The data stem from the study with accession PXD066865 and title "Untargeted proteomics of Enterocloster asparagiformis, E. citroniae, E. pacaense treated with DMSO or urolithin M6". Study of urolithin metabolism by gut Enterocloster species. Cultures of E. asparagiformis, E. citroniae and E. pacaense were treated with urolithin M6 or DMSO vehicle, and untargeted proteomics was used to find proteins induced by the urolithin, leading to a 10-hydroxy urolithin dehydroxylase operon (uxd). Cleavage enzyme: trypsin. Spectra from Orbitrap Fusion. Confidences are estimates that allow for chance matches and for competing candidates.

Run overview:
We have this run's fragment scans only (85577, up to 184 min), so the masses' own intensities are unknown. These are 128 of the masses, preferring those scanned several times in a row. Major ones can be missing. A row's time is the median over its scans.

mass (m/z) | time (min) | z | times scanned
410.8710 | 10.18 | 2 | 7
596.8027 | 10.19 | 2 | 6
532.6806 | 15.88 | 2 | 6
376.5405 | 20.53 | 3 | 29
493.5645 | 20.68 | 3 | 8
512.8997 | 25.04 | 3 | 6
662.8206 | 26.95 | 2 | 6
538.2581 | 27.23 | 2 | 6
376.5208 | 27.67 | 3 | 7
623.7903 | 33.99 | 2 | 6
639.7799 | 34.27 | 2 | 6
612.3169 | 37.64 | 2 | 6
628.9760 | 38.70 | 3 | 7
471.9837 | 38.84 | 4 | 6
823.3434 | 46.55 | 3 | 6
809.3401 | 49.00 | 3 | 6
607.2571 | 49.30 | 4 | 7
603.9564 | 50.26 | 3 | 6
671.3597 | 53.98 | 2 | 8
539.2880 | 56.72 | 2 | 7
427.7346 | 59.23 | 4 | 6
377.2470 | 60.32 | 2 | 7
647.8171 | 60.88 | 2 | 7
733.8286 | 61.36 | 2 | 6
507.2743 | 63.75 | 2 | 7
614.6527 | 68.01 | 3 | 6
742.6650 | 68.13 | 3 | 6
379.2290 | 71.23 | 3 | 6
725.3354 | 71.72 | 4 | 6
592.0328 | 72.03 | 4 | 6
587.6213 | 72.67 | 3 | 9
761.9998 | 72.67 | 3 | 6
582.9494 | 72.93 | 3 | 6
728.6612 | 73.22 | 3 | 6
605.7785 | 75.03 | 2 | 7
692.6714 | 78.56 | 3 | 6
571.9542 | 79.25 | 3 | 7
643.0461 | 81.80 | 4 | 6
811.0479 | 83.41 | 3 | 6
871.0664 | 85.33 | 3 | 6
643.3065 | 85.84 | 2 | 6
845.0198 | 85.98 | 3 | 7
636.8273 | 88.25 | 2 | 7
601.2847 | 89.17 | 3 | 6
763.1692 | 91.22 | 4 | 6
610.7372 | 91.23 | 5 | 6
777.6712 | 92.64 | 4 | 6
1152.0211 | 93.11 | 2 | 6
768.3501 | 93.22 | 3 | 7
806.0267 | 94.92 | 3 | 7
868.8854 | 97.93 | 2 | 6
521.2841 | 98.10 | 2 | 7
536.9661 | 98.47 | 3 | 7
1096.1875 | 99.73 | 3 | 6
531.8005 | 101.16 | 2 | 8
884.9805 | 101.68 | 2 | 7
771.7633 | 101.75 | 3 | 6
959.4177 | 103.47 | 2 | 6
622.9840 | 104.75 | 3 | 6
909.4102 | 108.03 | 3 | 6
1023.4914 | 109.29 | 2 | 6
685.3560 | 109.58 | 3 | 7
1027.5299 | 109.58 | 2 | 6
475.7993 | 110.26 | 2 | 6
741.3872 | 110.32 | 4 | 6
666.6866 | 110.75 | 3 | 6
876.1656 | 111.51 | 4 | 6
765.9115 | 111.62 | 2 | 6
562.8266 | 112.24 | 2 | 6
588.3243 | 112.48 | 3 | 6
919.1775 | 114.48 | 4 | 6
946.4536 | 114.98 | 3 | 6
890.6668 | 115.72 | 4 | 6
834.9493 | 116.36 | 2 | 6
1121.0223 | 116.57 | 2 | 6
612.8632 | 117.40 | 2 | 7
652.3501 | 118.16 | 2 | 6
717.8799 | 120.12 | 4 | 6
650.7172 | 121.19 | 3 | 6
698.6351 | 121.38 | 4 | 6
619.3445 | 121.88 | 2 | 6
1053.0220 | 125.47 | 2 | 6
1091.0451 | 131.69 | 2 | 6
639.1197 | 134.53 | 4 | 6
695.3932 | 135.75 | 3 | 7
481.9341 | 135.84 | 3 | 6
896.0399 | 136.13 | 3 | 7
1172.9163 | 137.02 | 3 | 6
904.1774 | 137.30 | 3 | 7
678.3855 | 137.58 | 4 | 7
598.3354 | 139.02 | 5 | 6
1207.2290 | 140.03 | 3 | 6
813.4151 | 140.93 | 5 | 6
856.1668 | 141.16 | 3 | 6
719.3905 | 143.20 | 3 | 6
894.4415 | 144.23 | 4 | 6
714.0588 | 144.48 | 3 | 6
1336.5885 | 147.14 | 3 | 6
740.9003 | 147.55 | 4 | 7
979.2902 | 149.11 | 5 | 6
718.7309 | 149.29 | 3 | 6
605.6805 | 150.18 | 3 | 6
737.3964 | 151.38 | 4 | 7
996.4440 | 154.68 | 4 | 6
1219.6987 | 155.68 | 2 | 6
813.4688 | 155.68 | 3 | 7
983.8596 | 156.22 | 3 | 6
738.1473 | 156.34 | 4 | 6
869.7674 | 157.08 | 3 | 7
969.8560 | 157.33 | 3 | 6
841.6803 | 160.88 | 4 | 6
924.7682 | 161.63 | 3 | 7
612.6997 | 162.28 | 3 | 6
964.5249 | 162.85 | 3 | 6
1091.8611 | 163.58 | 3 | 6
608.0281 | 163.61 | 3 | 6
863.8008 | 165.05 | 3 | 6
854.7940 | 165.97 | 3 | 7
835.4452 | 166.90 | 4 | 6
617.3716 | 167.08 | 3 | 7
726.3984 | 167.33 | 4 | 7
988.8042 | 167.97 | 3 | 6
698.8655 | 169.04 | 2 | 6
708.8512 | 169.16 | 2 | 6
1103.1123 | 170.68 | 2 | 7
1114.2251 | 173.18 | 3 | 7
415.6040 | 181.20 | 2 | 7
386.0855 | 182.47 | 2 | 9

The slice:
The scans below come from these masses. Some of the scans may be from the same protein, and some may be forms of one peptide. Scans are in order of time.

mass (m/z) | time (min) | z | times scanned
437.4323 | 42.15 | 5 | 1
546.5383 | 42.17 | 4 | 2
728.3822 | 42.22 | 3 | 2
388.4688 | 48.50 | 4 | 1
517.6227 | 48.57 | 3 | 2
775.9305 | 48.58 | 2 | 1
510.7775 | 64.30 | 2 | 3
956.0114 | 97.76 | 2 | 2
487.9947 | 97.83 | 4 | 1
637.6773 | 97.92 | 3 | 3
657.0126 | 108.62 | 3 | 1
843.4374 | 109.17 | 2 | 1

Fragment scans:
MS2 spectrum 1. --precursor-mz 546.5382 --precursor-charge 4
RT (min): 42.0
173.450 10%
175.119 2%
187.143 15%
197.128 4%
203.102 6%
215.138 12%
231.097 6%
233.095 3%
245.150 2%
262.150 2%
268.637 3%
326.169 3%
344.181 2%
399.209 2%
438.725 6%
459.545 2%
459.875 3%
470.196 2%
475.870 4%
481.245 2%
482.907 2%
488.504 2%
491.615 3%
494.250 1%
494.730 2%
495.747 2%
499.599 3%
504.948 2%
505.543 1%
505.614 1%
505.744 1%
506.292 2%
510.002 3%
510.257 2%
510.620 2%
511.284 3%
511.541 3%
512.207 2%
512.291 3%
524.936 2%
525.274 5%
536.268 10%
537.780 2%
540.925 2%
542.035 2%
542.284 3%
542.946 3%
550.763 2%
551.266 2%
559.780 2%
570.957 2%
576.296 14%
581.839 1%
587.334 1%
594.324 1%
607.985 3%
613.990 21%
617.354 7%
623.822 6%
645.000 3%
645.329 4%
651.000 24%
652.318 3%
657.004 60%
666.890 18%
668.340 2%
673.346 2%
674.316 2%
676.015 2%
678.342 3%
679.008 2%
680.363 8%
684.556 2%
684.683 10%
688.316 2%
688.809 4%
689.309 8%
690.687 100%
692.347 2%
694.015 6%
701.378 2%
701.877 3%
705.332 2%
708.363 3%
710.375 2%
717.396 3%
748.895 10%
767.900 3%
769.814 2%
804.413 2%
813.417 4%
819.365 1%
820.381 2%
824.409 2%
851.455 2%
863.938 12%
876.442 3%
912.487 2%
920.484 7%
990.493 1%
Candidate peptides:
  ITELTEHLKQNPKDHHSR (very high)
Identified fragments: 175.12 [y1], 262.15 [y2], 399.21 [y3], 536.27 [y4], 268.64 [y4²⁺], 876.44 [y7], 438.73 [y7²⁺], 990.49 [y8], 495.75 [y8²⁺], 559.78 [y9²⁺], 623.82 [y10²⁺], 680.36 [y11²⁺], 748.90 [y12²⁺], 499.60 [y12³⁺], 813.42 [y13²⁺], 863.94 [y14²⁺], 576.30 [y14³⁺], 920.48 [y15²⁺], 613.99 [y15³⁺], 657.00 [y16³⁺], 690.69 [y17³⁺], 215.14 [b2], 344.18 [b3], 824.41 [b7], 551.27 [y9-NH3²⁺], 804.41 [y13-H2O²⁺], 197.13 [b2-H2O], 326.17 [b3-H2O], 187.14 [a2], 542.04 [prec-H2O⁴⁺], 542.28 [prec-NH3⁴⁺], 203.10 [TE-CO internal], 231.10 [TE internal]

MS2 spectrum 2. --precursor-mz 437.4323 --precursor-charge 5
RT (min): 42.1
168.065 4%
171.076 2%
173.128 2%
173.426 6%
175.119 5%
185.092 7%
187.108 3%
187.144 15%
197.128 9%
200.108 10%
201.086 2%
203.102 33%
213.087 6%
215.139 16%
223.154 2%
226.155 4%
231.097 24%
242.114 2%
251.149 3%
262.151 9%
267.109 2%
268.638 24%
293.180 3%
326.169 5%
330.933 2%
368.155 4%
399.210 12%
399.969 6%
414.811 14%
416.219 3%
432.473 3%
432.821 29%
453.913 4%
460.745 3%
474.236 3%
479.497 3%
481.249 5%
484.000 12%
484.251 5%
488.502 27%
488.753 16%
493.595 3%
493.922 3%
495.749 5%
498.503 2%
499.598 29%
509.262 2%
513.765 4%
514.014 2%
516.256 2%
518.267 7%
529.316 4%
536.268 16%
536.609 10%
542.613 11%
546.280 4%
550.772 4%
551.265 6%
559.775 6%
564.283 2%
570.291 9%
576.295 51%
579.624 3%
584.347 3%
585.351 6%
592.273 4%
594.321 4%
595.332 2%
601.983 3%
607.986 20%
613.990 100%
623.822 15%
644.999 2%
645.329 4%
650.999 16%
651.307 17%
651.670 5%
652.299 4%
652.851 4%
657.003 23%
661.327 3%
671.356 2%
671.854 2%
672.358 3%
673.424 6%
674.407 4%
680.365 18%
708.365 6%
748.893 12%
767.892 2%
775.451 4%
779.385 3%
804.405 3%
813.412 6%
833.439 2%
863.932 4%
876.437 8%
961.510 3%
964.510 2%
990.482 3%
The same neutral mass as scan 1, in a different charge state and at about the same time. The peaks in common include that scan's y11²⁺, y12²⁺, y12³⁺, y13²⁺, y14²⁺, y14³⁺, y15³⁺ and y16³⁺.
Candidate peptides:
  ITELTEHLKQNPKDHHSR (very high)
Identified fragments: 175.12 [y1], 262.15 [y2], 399.21 [y3], 200.11 [y3²⁺], 536.27 [y4], 268.64 [y4²⁺], 779.39 [y6], 876.44 [y7], 990.48 [y8], 495.75 [y8²⁺], 559.78 [y9²⁺], 623.82 [y10²⁺], 416.22 [y10³⁺], 680.37 [y11²⁺], 453.91 [y11³⁺], 748.89 [y12²⁺], 499.60 [y12³⁺], 813.41 [y13²⁺], 542.61 [y13³⁺], 863.93 [y14²⁺], 576.30 [y14³⁺], 613.99 [y15³⁺], 657.00 [y16³⁺], 215.14 [b2], 550.77 [y9-H2O²⁺], 551.27 [y9-NH3²⁺], 671.36 [y11-H2O²⁺], 671.85 [y11-NH3²⁺], 804.41 [y13-H2O²⁺], 197.13 [b2-H2O], 326.17 [b3-H2O], 187.14 [a2], 203.10 [TE-CO internal], 213.09 [TE-H2O internal], 223.15 [HL-CO internal], 226.16 [PK internal], 231.10 [TE internal], 251.15 [HL internal], 267.11 [EH internal], 368.16 [TEH internal], 672.36 [y11-NH3²⁺ 13C]

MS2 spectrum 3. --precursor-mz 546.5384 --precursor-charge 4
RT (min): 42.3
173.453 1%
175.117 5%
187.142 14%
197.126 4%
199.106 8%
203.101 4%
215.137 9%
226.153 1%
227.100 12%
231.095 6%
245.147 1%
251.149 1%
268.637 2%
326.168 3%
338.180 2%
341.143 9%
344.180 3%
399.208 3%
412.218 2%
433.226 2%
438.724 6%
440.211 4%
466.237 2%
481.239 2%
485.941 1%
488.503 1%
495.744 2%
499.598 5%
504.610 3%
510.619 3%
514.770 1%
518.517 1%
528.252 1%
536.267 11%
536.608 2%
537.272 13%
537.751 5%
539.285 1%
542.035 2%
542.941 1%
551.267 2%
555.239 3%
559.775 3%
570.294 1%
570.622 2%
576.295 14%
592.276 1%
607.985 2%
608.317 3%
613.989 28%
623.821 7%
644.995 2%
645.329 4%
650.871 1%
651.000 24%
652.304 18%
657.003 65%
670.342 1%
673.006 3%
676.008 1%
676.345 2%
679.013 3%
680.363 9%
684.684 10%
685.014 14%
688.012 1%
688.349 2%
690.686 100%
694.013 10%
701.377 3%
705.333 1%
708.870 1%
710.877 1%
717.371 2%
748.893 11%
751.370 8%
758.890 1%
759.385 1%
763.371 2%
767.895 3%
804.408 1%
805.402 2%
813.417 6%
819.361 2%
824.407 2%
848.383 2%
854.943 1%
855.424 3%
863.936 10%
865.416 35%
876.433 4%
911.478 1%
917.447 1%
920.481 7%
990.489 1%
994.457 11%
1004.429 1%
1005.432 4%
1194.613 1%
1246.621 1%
Same neutral mass as scan 2, in a different charge state and at about the same time. Shared peaks include that scan's y11²⁺, y12²⁺, y12³⁺, y13²⁺, y14²⁺, y14³⁺, y15³⁺ and y16³⁺.
Candidate peptides:
  ITELTEHLKQNPKDHHSR (very high)
Identified fragments: 175.12 [y1], 399.21 [y3], 536.27 [y4], 268.64 [y4²⁺], 876.43 [y7], 438.72 [y7²⁺], 990.49 [y8], 495.74 [y8²⁺], 559.78 [y9²⁺], 1246.62 [y10], 623.82 [y10²⁺], 680.36 [y11²⁺], 748.89 [y12²⁺], 499.60 [y12³⁺], 813.42 [y13²⁺], 863.94 [y14²⁺], 576.30 [y14³⁺], 920.48 [y15²⁺], 613.99 [y15³⁺], 657.00 [y16³⁺], 690.69 [y17³⁺], 215.14 [b2], 344.18 [b3], 824.41 [b7], 670.34 [b17³⁺], 551.27 [y9-NH3²⁺], 804.41 [y13-H2O²⁺], 855.42 [y14-NH3²⁺], 911.48 [y15-H2O²⁺], 197.13 [b2-H2O], 326.17 [b3-H2O], 187.14 [a2], 542.04 [prec-H2O⁴⁺], 203.10 [TE-CO internal], 226.15 [PK internal], 231.10 [TE internal], 251.15 [HL internal], 481.24 [LTEH internal]

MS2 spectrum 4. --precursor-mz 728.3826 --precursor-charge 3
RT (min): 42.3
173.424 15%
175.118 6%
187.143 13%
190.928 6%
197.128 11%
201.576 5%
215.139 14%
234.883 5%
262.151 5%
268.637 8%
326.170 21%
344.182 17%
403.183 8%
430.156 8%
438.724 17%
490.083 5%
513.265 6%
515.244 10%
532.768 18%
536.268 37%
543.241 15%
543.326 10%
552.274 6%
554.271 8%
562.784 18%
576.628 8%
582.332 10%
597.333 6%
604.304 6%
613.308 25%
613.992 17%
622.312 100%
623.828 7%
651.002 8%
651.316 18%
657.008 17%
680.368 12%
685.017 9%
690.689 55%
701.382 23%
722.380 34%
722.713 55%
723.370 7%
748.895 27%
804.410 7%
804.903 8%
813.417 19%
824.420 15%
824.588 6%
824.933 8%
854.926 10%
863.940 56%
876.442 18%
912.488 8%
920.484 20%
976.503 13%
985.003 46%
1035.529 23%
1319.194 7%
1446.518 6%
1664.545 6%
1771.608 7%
The same neutral mass as scan 2, in a different charge state and at about the same time. Recurring here: scan 2's y7, y10²⁺, y11²⁺, y12²⁺, y13²⁺, y14²⁺, y15³⁺ and y16³⁺.
Candidate peptides:
  ITELTEHLKQNPKDHHSR (very high)
Identified fragments: 175.12 [y1], 262.15 [y2], 536.27 [y4], 268.64 [y4²⁺], 876.44 [y7], 438.72 [y7²⁺], 623.83 [y10²⁺], 680.37 [y11²⁺], 748.90 [y12²⁺], 813.42 [y13²⁺], 863.94 [y14²⁺], 920.48 [y15²⁺], 613.99 [y15³⁺], 985.00 [y16²⁺], 657.01 [y16³⁺], 1035.53 [y17²⁺], 690.69 [y17³⁺], 215.14 [b2], 344.18 [b3], 824.42 [b7], 597.33 [b10²⁺], 804.41 [y13-H2O²⁺], 804.90 [y13-NH3²⁺], 854.93 [y14-H2O²⁺], 197.13 [b2-H2O], 326.17 [b3-H2O], 187.14 [a2], 722.38 [prec-H2O³⁺], 722.71 [prec-NH3³⁺]

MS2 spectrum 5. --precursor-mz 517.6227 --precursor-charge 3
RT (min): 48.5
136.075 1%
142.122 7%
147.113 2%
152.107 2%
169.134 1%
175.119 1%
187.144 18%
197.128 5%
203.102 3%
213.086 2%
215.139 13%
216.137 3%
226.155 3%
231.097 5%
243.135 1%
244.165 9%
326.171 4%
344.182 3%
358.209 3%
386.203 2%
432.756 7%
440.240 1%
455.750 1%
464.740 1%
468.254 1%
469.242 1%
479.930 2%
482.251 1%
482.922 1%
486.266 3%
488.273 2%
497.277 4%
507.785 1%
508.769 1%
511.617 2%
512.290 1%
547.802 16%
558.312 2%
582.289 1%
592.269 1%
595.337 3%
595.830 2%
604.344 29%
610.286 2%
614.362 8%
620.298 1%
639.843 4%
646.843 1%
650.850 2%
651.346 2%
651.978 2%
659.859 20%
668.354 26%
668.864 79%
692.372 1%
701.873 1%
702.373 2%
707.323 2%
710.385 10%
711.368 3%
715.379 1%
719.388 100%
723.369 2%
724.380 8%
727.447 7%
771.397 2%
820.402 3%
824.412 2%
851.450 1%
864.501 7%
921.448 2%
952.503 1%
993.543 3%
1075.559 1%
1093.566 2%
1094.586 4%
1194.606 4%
Relative to scan 1, this peptide measures about 632.28 Da lighter. Recurring here: scan 1's b2, b3 and b7. Shifted by that mass, divided by the ion's charge: scan 1's y7 to 244.17 (y2 here), y8 to 358.21 (y3 here), y12²⁺ to 432.76 (y7²⁺ here), y13²⁺ to 497.28 (y8²⁺ here), y14²⁺ to 547.80 (y9²⁺ here).
Candidate peptides:
  ITELTEHLKQNPK (very high)
Identified fragments: 147.11 [y1], 244.17 [y2], 358.21 [y3], 486.27 [y4], 614.36 [y5], 727.45 [y6], 864.50 [y7], 432.76 [y7²⁺], 993.54 [y8], 497.28 [y8²⁺], 1094.59 [y9], 547.80 [y9²⁺], 604.34 [y10²⁺], 668.86 [y11²⁺], 719.39 [y12²⁺], 479.93 [y12³⁺], 215.14 [b2], 344.18 [b3], 558.31 [b5], 824.41 [b7], 226.16 [y2-H2O], 468.25 [y4-H2O], 469.24 [y4-NH3], 488.27 [y8-H2O²⁺], 595.34 [y10-H2O²⁺], 595.83 [y10-NH3²⁺], 659.86 [y11-H2O²⁺], 710.39 [y12-H2O²⁺], 197.13 [b2-H2O], 326.17 [b3-H2O], 187.14 [a2], 511.62 [prec-H2O³⁺], 203.10 [TE-CO internal], 213.09 [TE-H2O internal], 231.10 [TE internal], 243.14 [EL internal]

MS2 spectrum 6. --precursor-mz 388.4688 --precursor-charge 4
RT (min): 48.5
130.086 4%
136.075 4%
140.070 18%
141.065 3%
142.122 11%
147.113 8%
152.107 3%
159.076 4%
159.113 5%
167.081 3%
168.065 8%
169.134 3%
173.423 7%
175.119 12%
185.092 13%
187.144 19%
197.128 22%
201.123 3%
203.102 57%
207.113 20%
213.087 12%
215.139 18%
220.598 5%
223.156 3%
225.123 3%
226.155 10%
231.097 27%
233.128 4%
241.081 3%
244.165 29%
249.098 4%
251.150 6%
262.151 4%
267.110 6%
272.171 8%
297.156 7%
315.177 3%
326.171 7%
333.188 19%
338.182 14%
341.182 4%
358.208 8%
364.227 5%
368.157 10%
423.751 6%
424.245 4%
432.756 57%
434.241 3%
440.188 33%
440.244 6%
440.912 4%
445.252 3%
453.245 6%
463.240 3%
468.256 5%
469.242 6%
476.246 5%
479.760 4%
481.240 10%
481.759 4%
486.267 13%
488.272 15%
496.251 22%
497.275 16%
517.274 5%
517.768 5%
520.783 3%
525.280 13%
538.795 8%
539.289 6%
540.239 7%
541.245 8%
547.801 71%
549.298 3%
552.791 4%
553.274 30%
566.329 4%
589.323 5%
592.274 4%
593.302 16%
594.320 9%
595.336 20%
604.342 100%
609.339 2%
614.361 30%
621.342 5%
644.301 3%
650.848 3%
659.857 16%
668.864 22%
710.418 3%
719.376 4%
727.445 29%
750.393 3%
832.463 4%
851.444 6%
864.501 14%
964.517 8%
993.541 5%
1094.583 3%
The same neutral mass as scan 5, in a different charge state and at about the same time. Recurring here: that scan's y6, y7, y7²⁺, y8, y8²⁺, y9²⁺, y10²⁺ and y11²⁺.
Candidate peptides:
  ITELTEHLKQNPK (very high)
Identified fragments: 147.11 [y1], 244.17 [y2], 358.21 [y3], 486.27 [y4], 614.36 [y5], 727.45 [y6], 364.23 [y6²⁺], 864.50 [y7], 432.76 [y7²⁺], 993.54 [y8], 497.28 [y8²⁺], 547.80 [y9²⁺], 604.34 [y10²⁺], 668.86 [y11²⁺], 215.14 [b2], 130.09 [y1-NH3], 226.16 [y2-H2O], 341.18 [y3-NH3], 468.26 [y4-H2O], 469.24 [y4-NH3], 710.42 [y6-NH3], 424.25 [y7-NH3²⁺], 488.27 [y8-H2O²⁺], 538.80 [y9-H2O²⁺], 539.29 [y9-NH3²⁺], 595.34 [y10-H2O²⁺], 659.86 [y11-H2O²⁺], 197.13 [b2-H2O], 326.17 [b3-H2O], 187.14 [a2], 203.10 [TE-CO internal], 213.09 [TE-H2O internal], 223.16 [HL-CO internal], 231.10 [TE internal], 249.10 [EH-H2O internal], 251.15 [HL internal], 267.11 [EH internal], 368.16 [TEH internal], 481.24 [LTEH internal]

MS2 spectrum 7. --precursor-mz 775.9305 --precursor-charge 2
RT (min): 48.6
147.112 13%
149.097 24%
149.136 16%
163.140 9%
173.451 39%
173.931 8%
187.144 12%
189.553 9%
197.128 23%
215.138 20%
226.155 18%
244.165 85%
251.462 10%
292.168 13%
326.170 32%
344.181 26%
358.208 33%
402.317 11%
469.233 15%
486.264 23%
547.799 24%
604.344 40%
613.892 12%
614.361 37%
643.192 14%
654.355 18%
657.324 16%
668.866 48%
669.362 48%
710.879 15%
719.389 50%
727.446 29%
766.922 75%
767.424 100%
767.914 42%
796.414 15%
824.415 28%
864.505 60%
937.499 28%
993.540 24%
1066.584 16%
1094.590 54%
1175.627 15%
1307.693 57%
Same neutral mass as scan 5, in a different charge state and at about the same time. Shared peaks include that scan's y6, y7, y8, y9, y9²⁺, y10²⁺, y11²⁺ and y12²⁺.
Candidate peptides:
  ITELTEHLKQNPK (very high)
Identified fragments: 147.11 [y1], 244.17 [y2], 358.21 [y3], 486.26 [y4], 614.36 [y5], 727.45 [y6], 864.51 [y7], 993.54 [y8], 1094.59 [y9], 547.80 [y9²⁺], 604.34 [y10²⁺], 668.87 [y11²⁺], 719.39 [y12²⁺], 215.14 [b2], 344.18 [b3], 824.42 [b7], 937.50 [b8], 1307.69 [b11], 654.36 [b11²⁺], 226.16 [y2-H2O], 469.23 [y4-NH3], 710.88 [y12-NH3²⁺], 197.13 [b2-H2O], 326.17 [b3-H2O], 1175.63 [b10-H2O], 187.14 [a2], 796.41 [a7], 766.92 [prec-H2O²⁺], 767.42 [prec-NH3²⁺], 669.36 [y11²⁺ 13C]

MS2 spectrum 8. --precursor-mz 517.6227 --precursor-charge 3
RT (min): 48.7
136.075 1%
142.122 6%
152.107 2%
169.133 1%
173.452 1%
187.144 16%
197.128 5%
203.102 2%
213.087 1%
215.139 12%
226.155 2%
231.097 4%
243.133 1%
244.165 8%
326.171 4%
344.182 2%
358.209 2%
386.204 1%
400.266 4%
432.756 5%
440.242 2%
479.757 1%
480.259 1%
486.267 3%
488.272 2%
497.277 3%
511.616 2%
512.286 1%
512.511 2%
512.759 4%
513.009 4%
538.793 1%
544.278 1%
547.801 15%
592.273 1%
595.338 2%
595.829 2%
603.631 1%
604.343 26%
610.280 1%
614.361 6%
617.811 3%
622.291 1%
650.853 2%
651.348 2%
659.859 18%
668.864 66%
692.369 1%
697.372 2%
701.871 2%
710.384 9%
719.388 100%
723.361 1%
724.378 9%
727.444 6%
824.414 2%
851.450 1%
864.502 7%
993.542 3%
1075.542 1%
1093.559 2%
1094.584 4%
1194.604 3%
Same precursor as scan 5 and at about the same time. Shared peaks include that scan's y7, y7²⁺, y8, y8²⁺, y9²⁺, y10²⁺, y11²⁺ and y12²⁺.
Candidate peptides:
  ITELTEHLKQNPK (very high)
Identified fragments: 244.17 [y2], 358.21 [y3], 486.27 [y4], 614.36 [y5], 727.44 [y6], 864.50 [y7], 432.76 [y7²⁺], 993.54 [y8], 497.28 [y8²⁺], 547.80 [y9²⁺], 604.34 [y10²⁺], 668.86 [y11²⁺], 719.39 [y12²⁺], 215.14 [b2], 344.18 [b3], 824.41 [b7], 226.16 [y2-H2O], 488.27 [y8-H2O²⁺], 538.79 [y9-H2O²⁺], 595.34 [y10-H2O²⁺], 595.83 [y10-NH3²⁺], 659.86 [y11-H2O²⁺], 710.38 [y12-H2O²⁺], 197.13 [b2-H2O], 326.17 [b3-H2O], 187.14 [a2], 511.62 [prec-H2O³⁺], 203.10 [TE-CO internal], 213.09 [TE-H2O internal], 231.10 [TE internal], 243.13 [EL internal]

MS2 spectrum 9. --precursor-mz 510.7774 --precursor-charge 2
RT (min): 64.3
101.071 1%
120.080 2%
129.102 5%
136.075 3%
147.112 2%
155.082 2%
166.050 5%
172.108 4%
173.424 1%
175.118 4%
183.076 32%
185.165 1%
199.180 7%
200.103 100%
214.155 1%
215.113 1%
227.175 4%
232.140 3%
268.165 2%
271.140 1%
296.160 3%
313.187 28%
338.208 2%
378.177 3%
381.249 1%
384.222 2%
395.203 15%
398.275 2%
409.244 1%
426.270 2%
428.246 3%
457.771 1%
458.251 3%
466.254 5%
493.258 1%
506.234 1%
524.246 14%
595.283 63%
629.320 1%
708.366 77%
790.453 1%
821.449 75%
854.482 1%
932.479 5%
Candidate peptides:
  AQIIAEYGR (very high)
Identified fragments: 175.12 [y1], 232.14 [y2], 395.20 [y3], 524.25 [y4], 595.28 [y5], 708.37 [y6], 821.45 [y7], 200.10 [b2], 313.19 [b3], 426.27 [b4], 215.11 [y2-NH3], 378.18 [y3-NH3], 506.23 [y4-H2O], 932.48 [y8-NH3], 466.25 [y8-H2O²⁺], 183.08 [b2-NH3], 296.16 [b3-NH3], 409.24 [b4-NH3], 172.11 [a2], 398.28 [a4], 199.18 [II-CO internal], 227.18 [II internal], 101.07 [imm Q], 136.08 [imm Y]

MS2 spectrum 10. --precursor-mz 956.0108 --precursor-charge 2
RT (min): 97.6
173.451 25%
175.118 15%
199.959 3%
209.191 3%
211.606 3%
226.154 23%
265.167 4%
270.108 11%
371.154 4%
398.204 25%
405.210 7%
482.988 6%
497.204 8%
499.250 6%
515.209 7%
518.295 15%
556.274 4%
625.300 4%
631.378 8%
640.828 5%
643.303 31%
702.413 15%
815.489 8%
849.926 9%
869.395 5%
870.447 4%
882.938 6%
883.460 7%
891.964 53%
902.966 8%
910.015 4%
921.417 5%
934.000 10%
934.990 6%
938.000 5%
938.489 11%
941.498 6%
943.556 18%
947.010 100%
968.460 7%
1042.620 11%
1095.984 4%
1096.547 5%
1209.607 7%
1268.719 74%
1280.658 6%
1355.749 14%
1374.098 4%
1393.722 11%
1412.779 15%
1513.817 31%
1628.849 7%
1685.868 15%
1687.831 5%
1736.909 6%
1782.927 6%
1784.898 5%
Candidate peptides:
  KPGDTGSPEVQIAILTER (very high)
Identified fragments: 175.12 [y1], 405.21 [y3], 518.30 [y4], 631.38 [y5], 702.41 [y6], 815.49 [y7], 943.56 [y8], 1042.62 [y9], 1268.72 [y11], 1355.75 [y12], 1412.78 [y13], 1513.82 [y14], 1628.85 [y15], 1685.87 [y16], 1782.93 [y17], 891.96 [y17²⁺], 226.15 [b2], 398.20 [b4], 499.25 [b5], 556.27 [b6], 643.30 [b7], 869.40 [b9], 968.46 [b10], 1209.61 [b12], 1280.66 [b13], 640.83 [b13²⁺], 1393.72 [b14], 1736.91 [b17], 883.46 [y17-NH3²⁺], 265.17 [b3-H2O], 625.30 [b7-H2O], 947.01 [prec-H2O²⁺], 270.11 [PGD internal], 371.15 [PGDT internal], 515.21 [PGDTGS internal]

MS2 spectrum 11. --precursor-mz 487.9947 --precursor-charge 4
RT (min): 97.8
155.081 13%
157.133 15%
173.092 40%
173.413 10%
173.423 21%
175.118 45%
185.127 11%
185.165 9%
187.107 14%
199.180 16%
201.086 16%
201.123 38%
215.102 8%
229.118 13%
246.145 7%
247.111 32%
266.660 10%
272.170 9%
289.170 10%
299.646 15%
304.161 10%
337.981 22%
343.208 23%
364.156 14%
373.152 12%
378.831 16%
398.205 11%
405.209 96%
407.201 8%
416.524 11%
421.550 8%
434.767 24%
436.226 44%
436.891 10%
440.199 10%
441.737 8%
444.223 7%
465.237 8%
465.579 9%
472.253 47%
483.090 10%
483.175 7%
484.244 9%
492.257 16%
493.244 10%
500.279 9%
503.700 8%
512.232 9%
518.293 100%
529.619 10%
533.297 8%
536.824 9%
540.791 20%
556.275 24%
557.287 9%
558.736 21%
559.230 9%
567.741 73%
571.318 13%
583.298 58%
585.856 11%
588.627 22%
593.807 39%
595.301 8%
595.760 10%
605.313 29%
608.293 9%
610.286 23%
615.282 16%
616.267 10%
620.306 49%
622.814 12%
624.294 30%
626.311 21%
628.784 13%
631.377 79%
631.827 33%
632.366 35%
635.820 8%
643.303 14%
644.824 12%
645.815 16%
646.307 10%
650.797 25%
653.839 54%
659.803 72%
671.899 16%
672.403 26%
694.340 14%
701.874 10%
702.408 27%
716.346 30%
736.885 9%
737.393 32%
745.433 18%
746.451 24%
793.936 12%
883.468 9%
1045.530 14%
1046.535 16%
Relative to scan 10, the neutral mass is about 37.94 Da heavier. Shared peaks include scan 10's b4, b6, b7, y1, y3, y4, y5 and y6. Moved by the same mass, divided by the ion's charge: that scan's b13²⁺ to 659.80.
Candidate peptides:
  KPGDTGSPEVQIAILTER with a calcium ion in place of two protons (+37.947 Da); the site is not settled (high)
Identified fragments: 175.12 [y1], 304.16 [y2], 405.21 [y3], 518.29 [y4], 631.38 [y5], 702.41 [y6], 605.31 [y10²⁺], 653.84 [y11²⁺], 398.21 [b4], 556.28 [b6], 643.30 [b7], 567.74 [b11²⁺], 659.80 [b13²⁺], 716.35 [b14²⁺], 500.28 [y4-H2O], 644.82 [y11-H2O²⁺], 558.74 [b11-H2O²⁺], 559.23 [b11-NH3²⁺], 615.28 [b12-H2O²⁺], 650.80 [b13-H2O²⁺]

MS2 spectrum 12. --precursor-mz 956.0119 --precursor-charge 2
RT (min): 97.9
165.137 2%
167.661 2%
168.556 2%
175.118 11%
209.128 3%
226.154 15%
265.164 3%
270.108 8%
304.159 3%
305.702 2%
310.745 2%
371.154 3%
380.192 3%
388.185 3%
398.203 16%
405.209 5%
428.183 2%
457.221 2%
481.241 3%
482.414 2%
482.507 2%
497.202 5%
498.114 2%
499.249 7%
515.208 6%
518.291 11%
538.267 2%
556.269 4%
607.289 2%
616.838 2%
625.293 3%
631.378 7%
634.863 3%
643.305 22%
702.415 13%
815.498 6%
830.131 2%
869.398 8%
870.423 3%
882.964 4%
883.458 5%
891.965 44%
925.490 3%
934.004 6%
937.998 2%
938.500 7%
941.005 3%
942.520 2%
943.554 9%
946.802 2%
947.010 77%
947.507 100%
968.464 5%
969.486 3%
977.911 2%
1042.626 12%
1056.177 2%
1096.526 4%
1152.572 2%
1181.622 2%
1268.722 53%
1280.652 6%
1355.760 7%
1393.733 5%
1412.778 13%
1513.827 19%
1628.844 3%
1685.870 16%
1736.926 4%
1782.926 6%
Same precursor as scan 10 and at about the same time. Shared peaks include that scan's y11, y12, y13, y14, y15, y16, y17 and y17²⁺.
Candidate peptides:
  KPGDTGSPEVQIAILTER (very high)
Identified fragments: 175.12 [y1], 304.16 [y2], 405.21 [y3], 518.29 [y4], 631.38 [y5], 702.42 [y6], 815.50 [y7], 943.55 [y8], 1042.63 [y9], 1268.72 [y11], 634.86 [y11²⁺], 1355.76 [y12], 1412.78 [y13], 1513.83 [y14], 1628.84 [y15], 1685.87 [y16], 1782.93 [y17], 891.97 [y17²⁺], 226.15 [b2], 398.20 [b4], 499.25 [b5], 556.27 [b6], 643.31 [b7], 869.40 [b9], 968.46 [b10], 1096.53 [b11], 1280.65 [b13], 1393.73 [b14], 388.19 [y3-NH3], 882.96 [y17-H2O²⁺], 883.46 [y17-NH3²⁺], 209.13 [b2-NH3], 265.16 [b3-H2O], 380.19 [b4-H2O], 481.24 [b5-H2O], 538.27 [b6-H2O], 625.29 [b7-H2O], 947.01 [prec-H2O²⁺], 947.51 [prec-NH3²⁺], 270.11 [PGD internal], 371.15 [PGDT internal], 515.21 [PGDTGS internal]

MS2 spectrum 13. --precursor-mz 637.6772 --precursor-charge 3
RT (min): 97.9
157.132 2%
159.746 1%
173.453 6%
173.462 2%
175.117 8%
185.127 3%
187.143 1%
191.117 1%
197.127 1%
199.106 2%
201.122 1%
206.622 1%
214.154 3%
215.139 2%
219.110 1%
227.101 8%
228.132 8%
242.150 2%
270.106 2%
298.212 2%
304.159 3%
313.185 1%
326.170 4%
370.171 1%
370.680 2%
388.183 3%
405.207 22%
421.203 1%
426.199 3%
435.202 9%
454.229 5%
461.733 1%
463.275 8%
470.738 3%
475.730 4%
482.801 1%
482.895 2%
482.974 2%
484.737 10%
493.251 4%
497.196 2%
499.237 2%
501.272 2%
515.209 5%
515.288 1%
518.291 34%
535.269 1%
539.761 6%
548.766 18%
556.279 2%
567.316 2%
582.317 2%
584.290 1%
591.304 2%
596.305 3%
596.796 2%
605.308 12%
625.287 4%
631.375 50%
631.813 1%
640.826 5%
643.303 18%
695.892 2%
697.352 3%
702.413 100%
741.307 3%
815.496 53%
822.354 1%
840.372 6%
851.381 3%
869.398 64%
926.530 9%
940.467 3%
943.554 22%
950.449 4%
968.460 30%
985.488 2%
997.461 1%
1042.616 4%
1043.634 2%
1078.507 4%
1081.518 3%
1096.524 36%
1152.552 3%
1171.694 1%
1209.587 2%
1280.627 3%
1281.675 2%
The same neutral mass as scan 12, in a different charge state and at about the same time. Recurring here: scan 12's y2, y3, y4, y5, y6, y7, y8 and y9.
Candidate peptides:
  KPGDTGSPEVQIAILTER (very high)
Identified fragments: 175.12 [y1], 304.16 [y2], 405.21 [y3], 518.29 [y4], 631.38 [y5], 702.41 [y6], 815.50 [y7], 943.55 [y8], 1042.62 [y9], 643.30 [b7], 370.68 [b8²⁺], 869.40 [b9], 435.20 [b9²⁺], 968.46 [b10], 484.74 [b10²⁺], 1096.52 [b11], 548.77 [b11²⁺], 605.31 [b12²⁺], 640.83 [b13²⁺], 388.18 [y3-NH3], 926.53 [y8-NH3], 463.28 [y8-H2O²⁺], 625.29 [b7-H2O], 851.38 [b9-H2O], 426.20 [b9-H2O²⁺], 950.45 [b10-H2O], 475.73 [b10-H2O²⁺], 1078.51 [b11-H2O], 539.76 [b11-H2O²⁺], 596.31 [b12-H2O²⁺], 596.80 [b12-NH3²⁺], 631.81 [b13-H2O²⁺], 940.47 [a10], 157.13 [IA-CO internal], 185.13 [IA internal], 187.14 [LT-CO internal], 197.13 [LT-H2O internal], 199.11 [PE-CO internal], 214.15 [QI-CO internal], 215.14 [LT internal], 227.10 [PE internal], 228.13 [VQ internal], 242.15 [QI internal], 270.11 [PGD internal], 298.21 [IAI internal], 313.19 [QIA internal], 326.17 [PEV internal], 454.23 [PEVQ internal], 515.21 [PGDTGS internal], 567.32 [PEVQI internal]

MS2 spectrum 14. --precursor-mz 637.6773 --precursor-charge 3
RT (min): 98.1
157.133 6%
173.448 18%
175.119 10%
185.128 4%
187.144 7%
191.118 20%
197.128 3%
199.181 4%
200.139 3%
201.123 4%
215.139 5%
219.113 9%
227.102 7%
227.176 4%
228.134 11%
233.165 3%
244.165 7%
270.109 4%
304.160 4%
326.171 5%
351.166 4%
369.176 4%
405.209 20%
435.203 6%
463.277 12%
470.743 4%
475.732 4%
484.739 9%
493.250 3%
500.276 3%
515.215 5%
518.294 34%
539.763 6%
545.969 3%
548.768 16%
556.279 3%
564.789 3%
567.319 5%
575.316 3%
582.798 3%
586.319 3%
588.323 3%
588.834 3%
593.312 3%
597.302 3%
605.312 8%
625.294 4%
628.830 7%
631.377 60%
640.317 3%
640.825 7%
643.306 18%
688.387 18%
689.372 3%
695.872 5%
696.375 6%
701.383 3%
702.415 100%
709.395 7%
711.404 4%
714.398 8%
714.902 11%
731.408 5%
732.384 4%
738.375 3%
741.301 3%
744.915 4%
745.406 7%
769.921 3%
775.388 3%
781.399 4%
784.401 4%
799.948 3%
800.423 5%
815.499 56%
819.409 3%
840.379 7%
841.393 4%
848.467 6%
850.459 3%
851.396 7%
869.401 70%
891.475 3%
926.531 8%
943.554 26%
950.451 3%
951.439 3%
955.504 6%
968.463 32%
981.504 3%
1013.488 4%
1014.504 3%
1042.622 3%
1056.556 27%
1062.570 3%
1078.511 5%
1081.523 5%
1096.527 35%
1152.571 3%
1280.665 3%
Same precursor as scan 13 and at about the same time. Shared peaks include scan 13's y2, y3, y4, y5, y6, y7, y8 and y9.
Candidate peptides:
  KPGDTGSPEVQIAILTER (very high)
Identified fragments: 175.12 [y1], 304.16 [y2], 405.21 [y3], 518.29 [y4], 631.38 [y5], 702.42 [y6], 815.50 [y7], 943.55 [y8], 1042.62 [y9], 556.28 [b6], 643.31 [b7], 869.40 [b9], 435.20 [b9²⁺], 968.46 [b10], 484.74 [b10²⁺], 1096.53 [b11], 548.77 [b11²⁺], 605.31 [b12²⁺], 640.83 [b13²⁺], 500.28 [y4-H2O], 926.53 [y8-NH3], 463.28 [y8-H2O²⁺], 625.29 [b7-H2O], 851.40 [b9-H2O], 950.45 [b10-H2O], 951.44 [b10-NH3], 475.73 [b10-H2O²⁺], 1078.51 [b11-H2O], 539.76 [b11-H2O²⁺], 744.92 [b15-H2O²⁺], 745.41 [b15-NH3²⁺], 157.13 [IA-CO internal], 185.13 [IA internal], 187.14 [LT-CO internal], 197.13 [LT-H2O internal], 199.18 [IL-CO internal], 200.14 [VQ-CO internal], 215.14 [LT internal], 227.10 [PE internal], 227.18 [IL internal], 228.13 [VQ internal], 270.11 [PGD internal], 326.17 [PEV internal]

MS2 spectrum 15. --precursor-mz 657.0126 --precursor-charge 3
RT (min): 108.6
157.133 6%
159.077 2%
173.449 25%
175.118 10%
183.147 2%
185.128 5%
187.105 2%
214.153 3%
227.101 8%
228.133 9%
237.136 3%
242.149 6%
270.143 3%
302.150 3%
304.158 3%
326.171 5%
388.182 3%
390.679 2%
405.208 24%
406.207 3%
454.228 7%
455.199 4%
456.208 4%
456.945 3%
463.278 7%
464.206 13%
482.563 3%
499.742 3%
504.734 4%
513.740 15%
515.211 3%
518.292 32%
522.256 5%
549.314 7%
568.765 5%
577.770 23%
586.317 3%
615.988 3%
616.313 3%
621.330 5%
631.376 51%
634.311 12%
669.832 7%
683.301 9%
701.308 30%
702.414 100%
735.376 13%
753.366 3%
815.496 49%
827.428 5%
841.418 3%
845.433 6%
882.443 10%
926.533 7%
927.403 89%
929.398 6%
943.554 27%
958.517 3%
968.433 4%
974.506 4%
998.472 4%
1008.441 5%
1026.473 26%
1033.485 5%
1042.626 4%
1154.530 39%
Compared with scan 14, the neutral mass is about 58.01 Da heavier. Shared peaks include that scan's y2, y3, y4, y5, y6, y7, y8 and y9. Shifted by that mass, divided by the ion's charge: that scan's b7 to 701.31, b9 to 927.40, b9²⁺ to 464.21, b10 to 1026.47, b10²⁺ to 513.74.
Candidate peptides:
  K(cm)PGDTGSPEVQIAILTER (moderate)
Identified fragments: 175.12 [y1], 304.16 [y2], 405.21 [y3], 518.29 [y4], 631.38 [y5], 702.41 [y6], 815.50 [y7], 943.55 [y8], 1042.63 [y9], 456.21 [b4], 701.31 [b7], 927.40 [b9], 464.21 [b9²⁺], 1026.47 [b10], 513.74 [b10²⁺], 1154.53 [b11], 577.77 [b11²⁺], 634.31 [b12²⁺], 669.83 [b13²⁺], 388.18 [y3-NH3], 926.53 [y8-NH3], 463.28 [y8-H2O²⁺], 683.30 [b7-H2O], 390.68 [b8-H2O²⁺], 455.20 [b9-H2O²⁺], 504.73 [b10-H2O²⁺], 568.77 [b11-H2O²⁺], 998.47 [a10], 157.13 [IA-CO internal], 159.08 [TG internal], 185.13 [IA internal], 214.15 [QI-CO internal], 227.10 [PE internal], 228.13 [VQ internal], 242.15 [QI internal], 326.17 [PEV internal], 454.23 [PEVQ internal], 515.21 [PGDTGS internal]

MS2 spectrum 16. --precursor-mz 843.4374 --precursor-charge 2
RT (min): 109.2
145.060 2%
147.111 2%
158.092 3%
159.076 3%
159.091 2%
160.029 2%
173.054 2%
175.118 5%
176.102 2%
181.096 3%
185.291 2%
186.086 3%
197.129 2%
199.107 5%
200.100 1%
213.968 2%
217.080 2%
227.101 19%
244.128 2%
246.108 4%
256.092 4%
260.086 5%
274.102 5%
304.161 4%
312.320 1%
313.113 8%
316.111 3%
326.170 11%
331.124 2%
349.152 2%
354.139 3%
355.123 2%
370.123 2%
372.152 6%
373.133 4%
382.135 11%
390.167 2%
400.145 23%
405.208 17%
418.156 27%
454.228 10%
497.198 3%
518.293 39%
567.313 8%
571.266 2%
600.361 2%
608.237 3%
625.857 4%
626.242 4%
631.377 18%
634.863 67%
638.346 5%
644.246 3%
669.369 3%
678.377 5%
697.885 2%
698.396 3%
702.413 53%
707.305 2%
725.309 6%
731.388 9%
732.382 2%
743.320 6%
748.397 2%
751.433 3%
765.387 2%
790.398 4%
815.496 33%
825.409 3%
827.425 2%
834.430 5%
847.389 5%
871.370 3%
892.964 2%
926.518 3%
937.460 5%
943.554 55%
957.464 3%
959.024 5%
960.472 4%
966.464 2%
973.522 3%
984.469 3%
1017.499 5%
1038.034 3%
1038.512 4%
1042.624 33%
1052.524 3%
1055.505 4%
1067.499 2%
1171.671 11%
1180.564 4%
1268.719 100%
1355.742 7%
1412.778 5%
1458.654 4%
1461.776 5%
Compared with scan 10, the neutral mass is about 225.15 Da lighter. Recurring here: scan 10's y5, y6, y7, y8, y9, y11, y12 and y13. Shifted by that mass: that scan's b4 to 173.05 (b2 here), b5 to 274.10 (b3 here), b6 to 331.12 (b4 here), b7 to 418.16 (b5 here), b9 to 644.25 (b7 here).
Candidate peptides:
  GDTGSPEVQIAILTER (very high)
Identified fragments: 175.12 [y1], 304.16 [y2], 405.21 [y3], 518.29 [y4], 631.38 [y5], 702.41 [y6], 815.50 [y7], 943.55 [y8], 1042.62 [y9], 1171.67 [y10], 1268.72 [y11], 634.86 [y11²⁺], 1355.74 [y12], 678.38 [y12²⁺], 1412.78 [y13], 173.05 [b2], 274.10 [b3], 331.12 [b4], 418.16 [b5], 644.25 [b7], 743.32 [b8], 871.37 [b9], 984.47 [b10], 1055.51 [b11], 158.09 [y1-NH3], 625.86 [y11-H2O²⁺], 669.37 [y12-H2O²⁺], 697.89 [y13-H2O²⁺], 256.09 [b3-H2O], 313.11 [b4-H2O], 400.15 [b5-H2O], 497.20 [b6-H2O], 626.24 [b7-H2O], 725.31 [b8-H2O], 145.06 [a2], 246.11 [a3], 834.43 [prec-H2O²⁺], 159.08 [TG internal], 199.11 [PE-CO internal], 217.08 [DT internal], 227.10 [PE internal], 326.17 [PEV internal], 454.23 [PEVQ internal], 567.31 [PEVQI internal], 638.35 [PEVQIA internal]

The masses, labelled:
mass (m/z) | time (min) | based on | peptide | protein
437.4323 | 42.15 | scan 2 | ITELTEHLKQNPKDHHSR | rpsO
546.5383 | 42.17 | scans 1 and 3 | ITELTEHLKQNPKDHHSR | rpsO
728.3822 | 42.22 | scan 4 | ITELTEHLKQNPKDHHSR | rpsO
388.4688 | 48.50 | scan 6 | ITELTEHLKQNPK | rpsO
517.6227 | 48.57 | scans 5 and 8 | ITELTEHLKQNPK | rpsO
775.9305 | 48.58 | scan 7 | ITELTEHLKQNPK | rpsO
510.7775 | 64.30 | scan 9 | AQIIAEYGR | rpsO (or a close relative)
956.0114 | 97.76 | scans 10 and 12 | KPGDTGSPEVQIAILTER | rpsO
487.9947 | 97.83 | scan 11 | KPGDTGSPEVQIAILTER plus a calcium ion in place of two protons (+37.947 Da), site not determined | rpsO
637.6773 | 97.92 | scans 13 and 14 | KPGDTGSPEVQIAILTER | rpsO
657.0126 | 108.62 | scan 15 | K(cm)PGDTGSPEVQIAILTER (uncertain) | rpsO, if the peptide is right
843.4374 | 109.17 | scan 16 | GDTGSPEVQIAILTER | rpsO

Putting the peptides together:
- Scans 1, 2, 3, 4, 5, 6, 7, 8, 9, 10, 11, 12, 13, 14 and 16: 5 peptides of Small ribosomal subunit protein uS15 (rpsO, A0A3E2VDE5, Enterocloster citroniae). These scans cover residues 8-52 of its 88 residues. 1 of the peptides could also come from a close relative. Scan 15 may belong here too.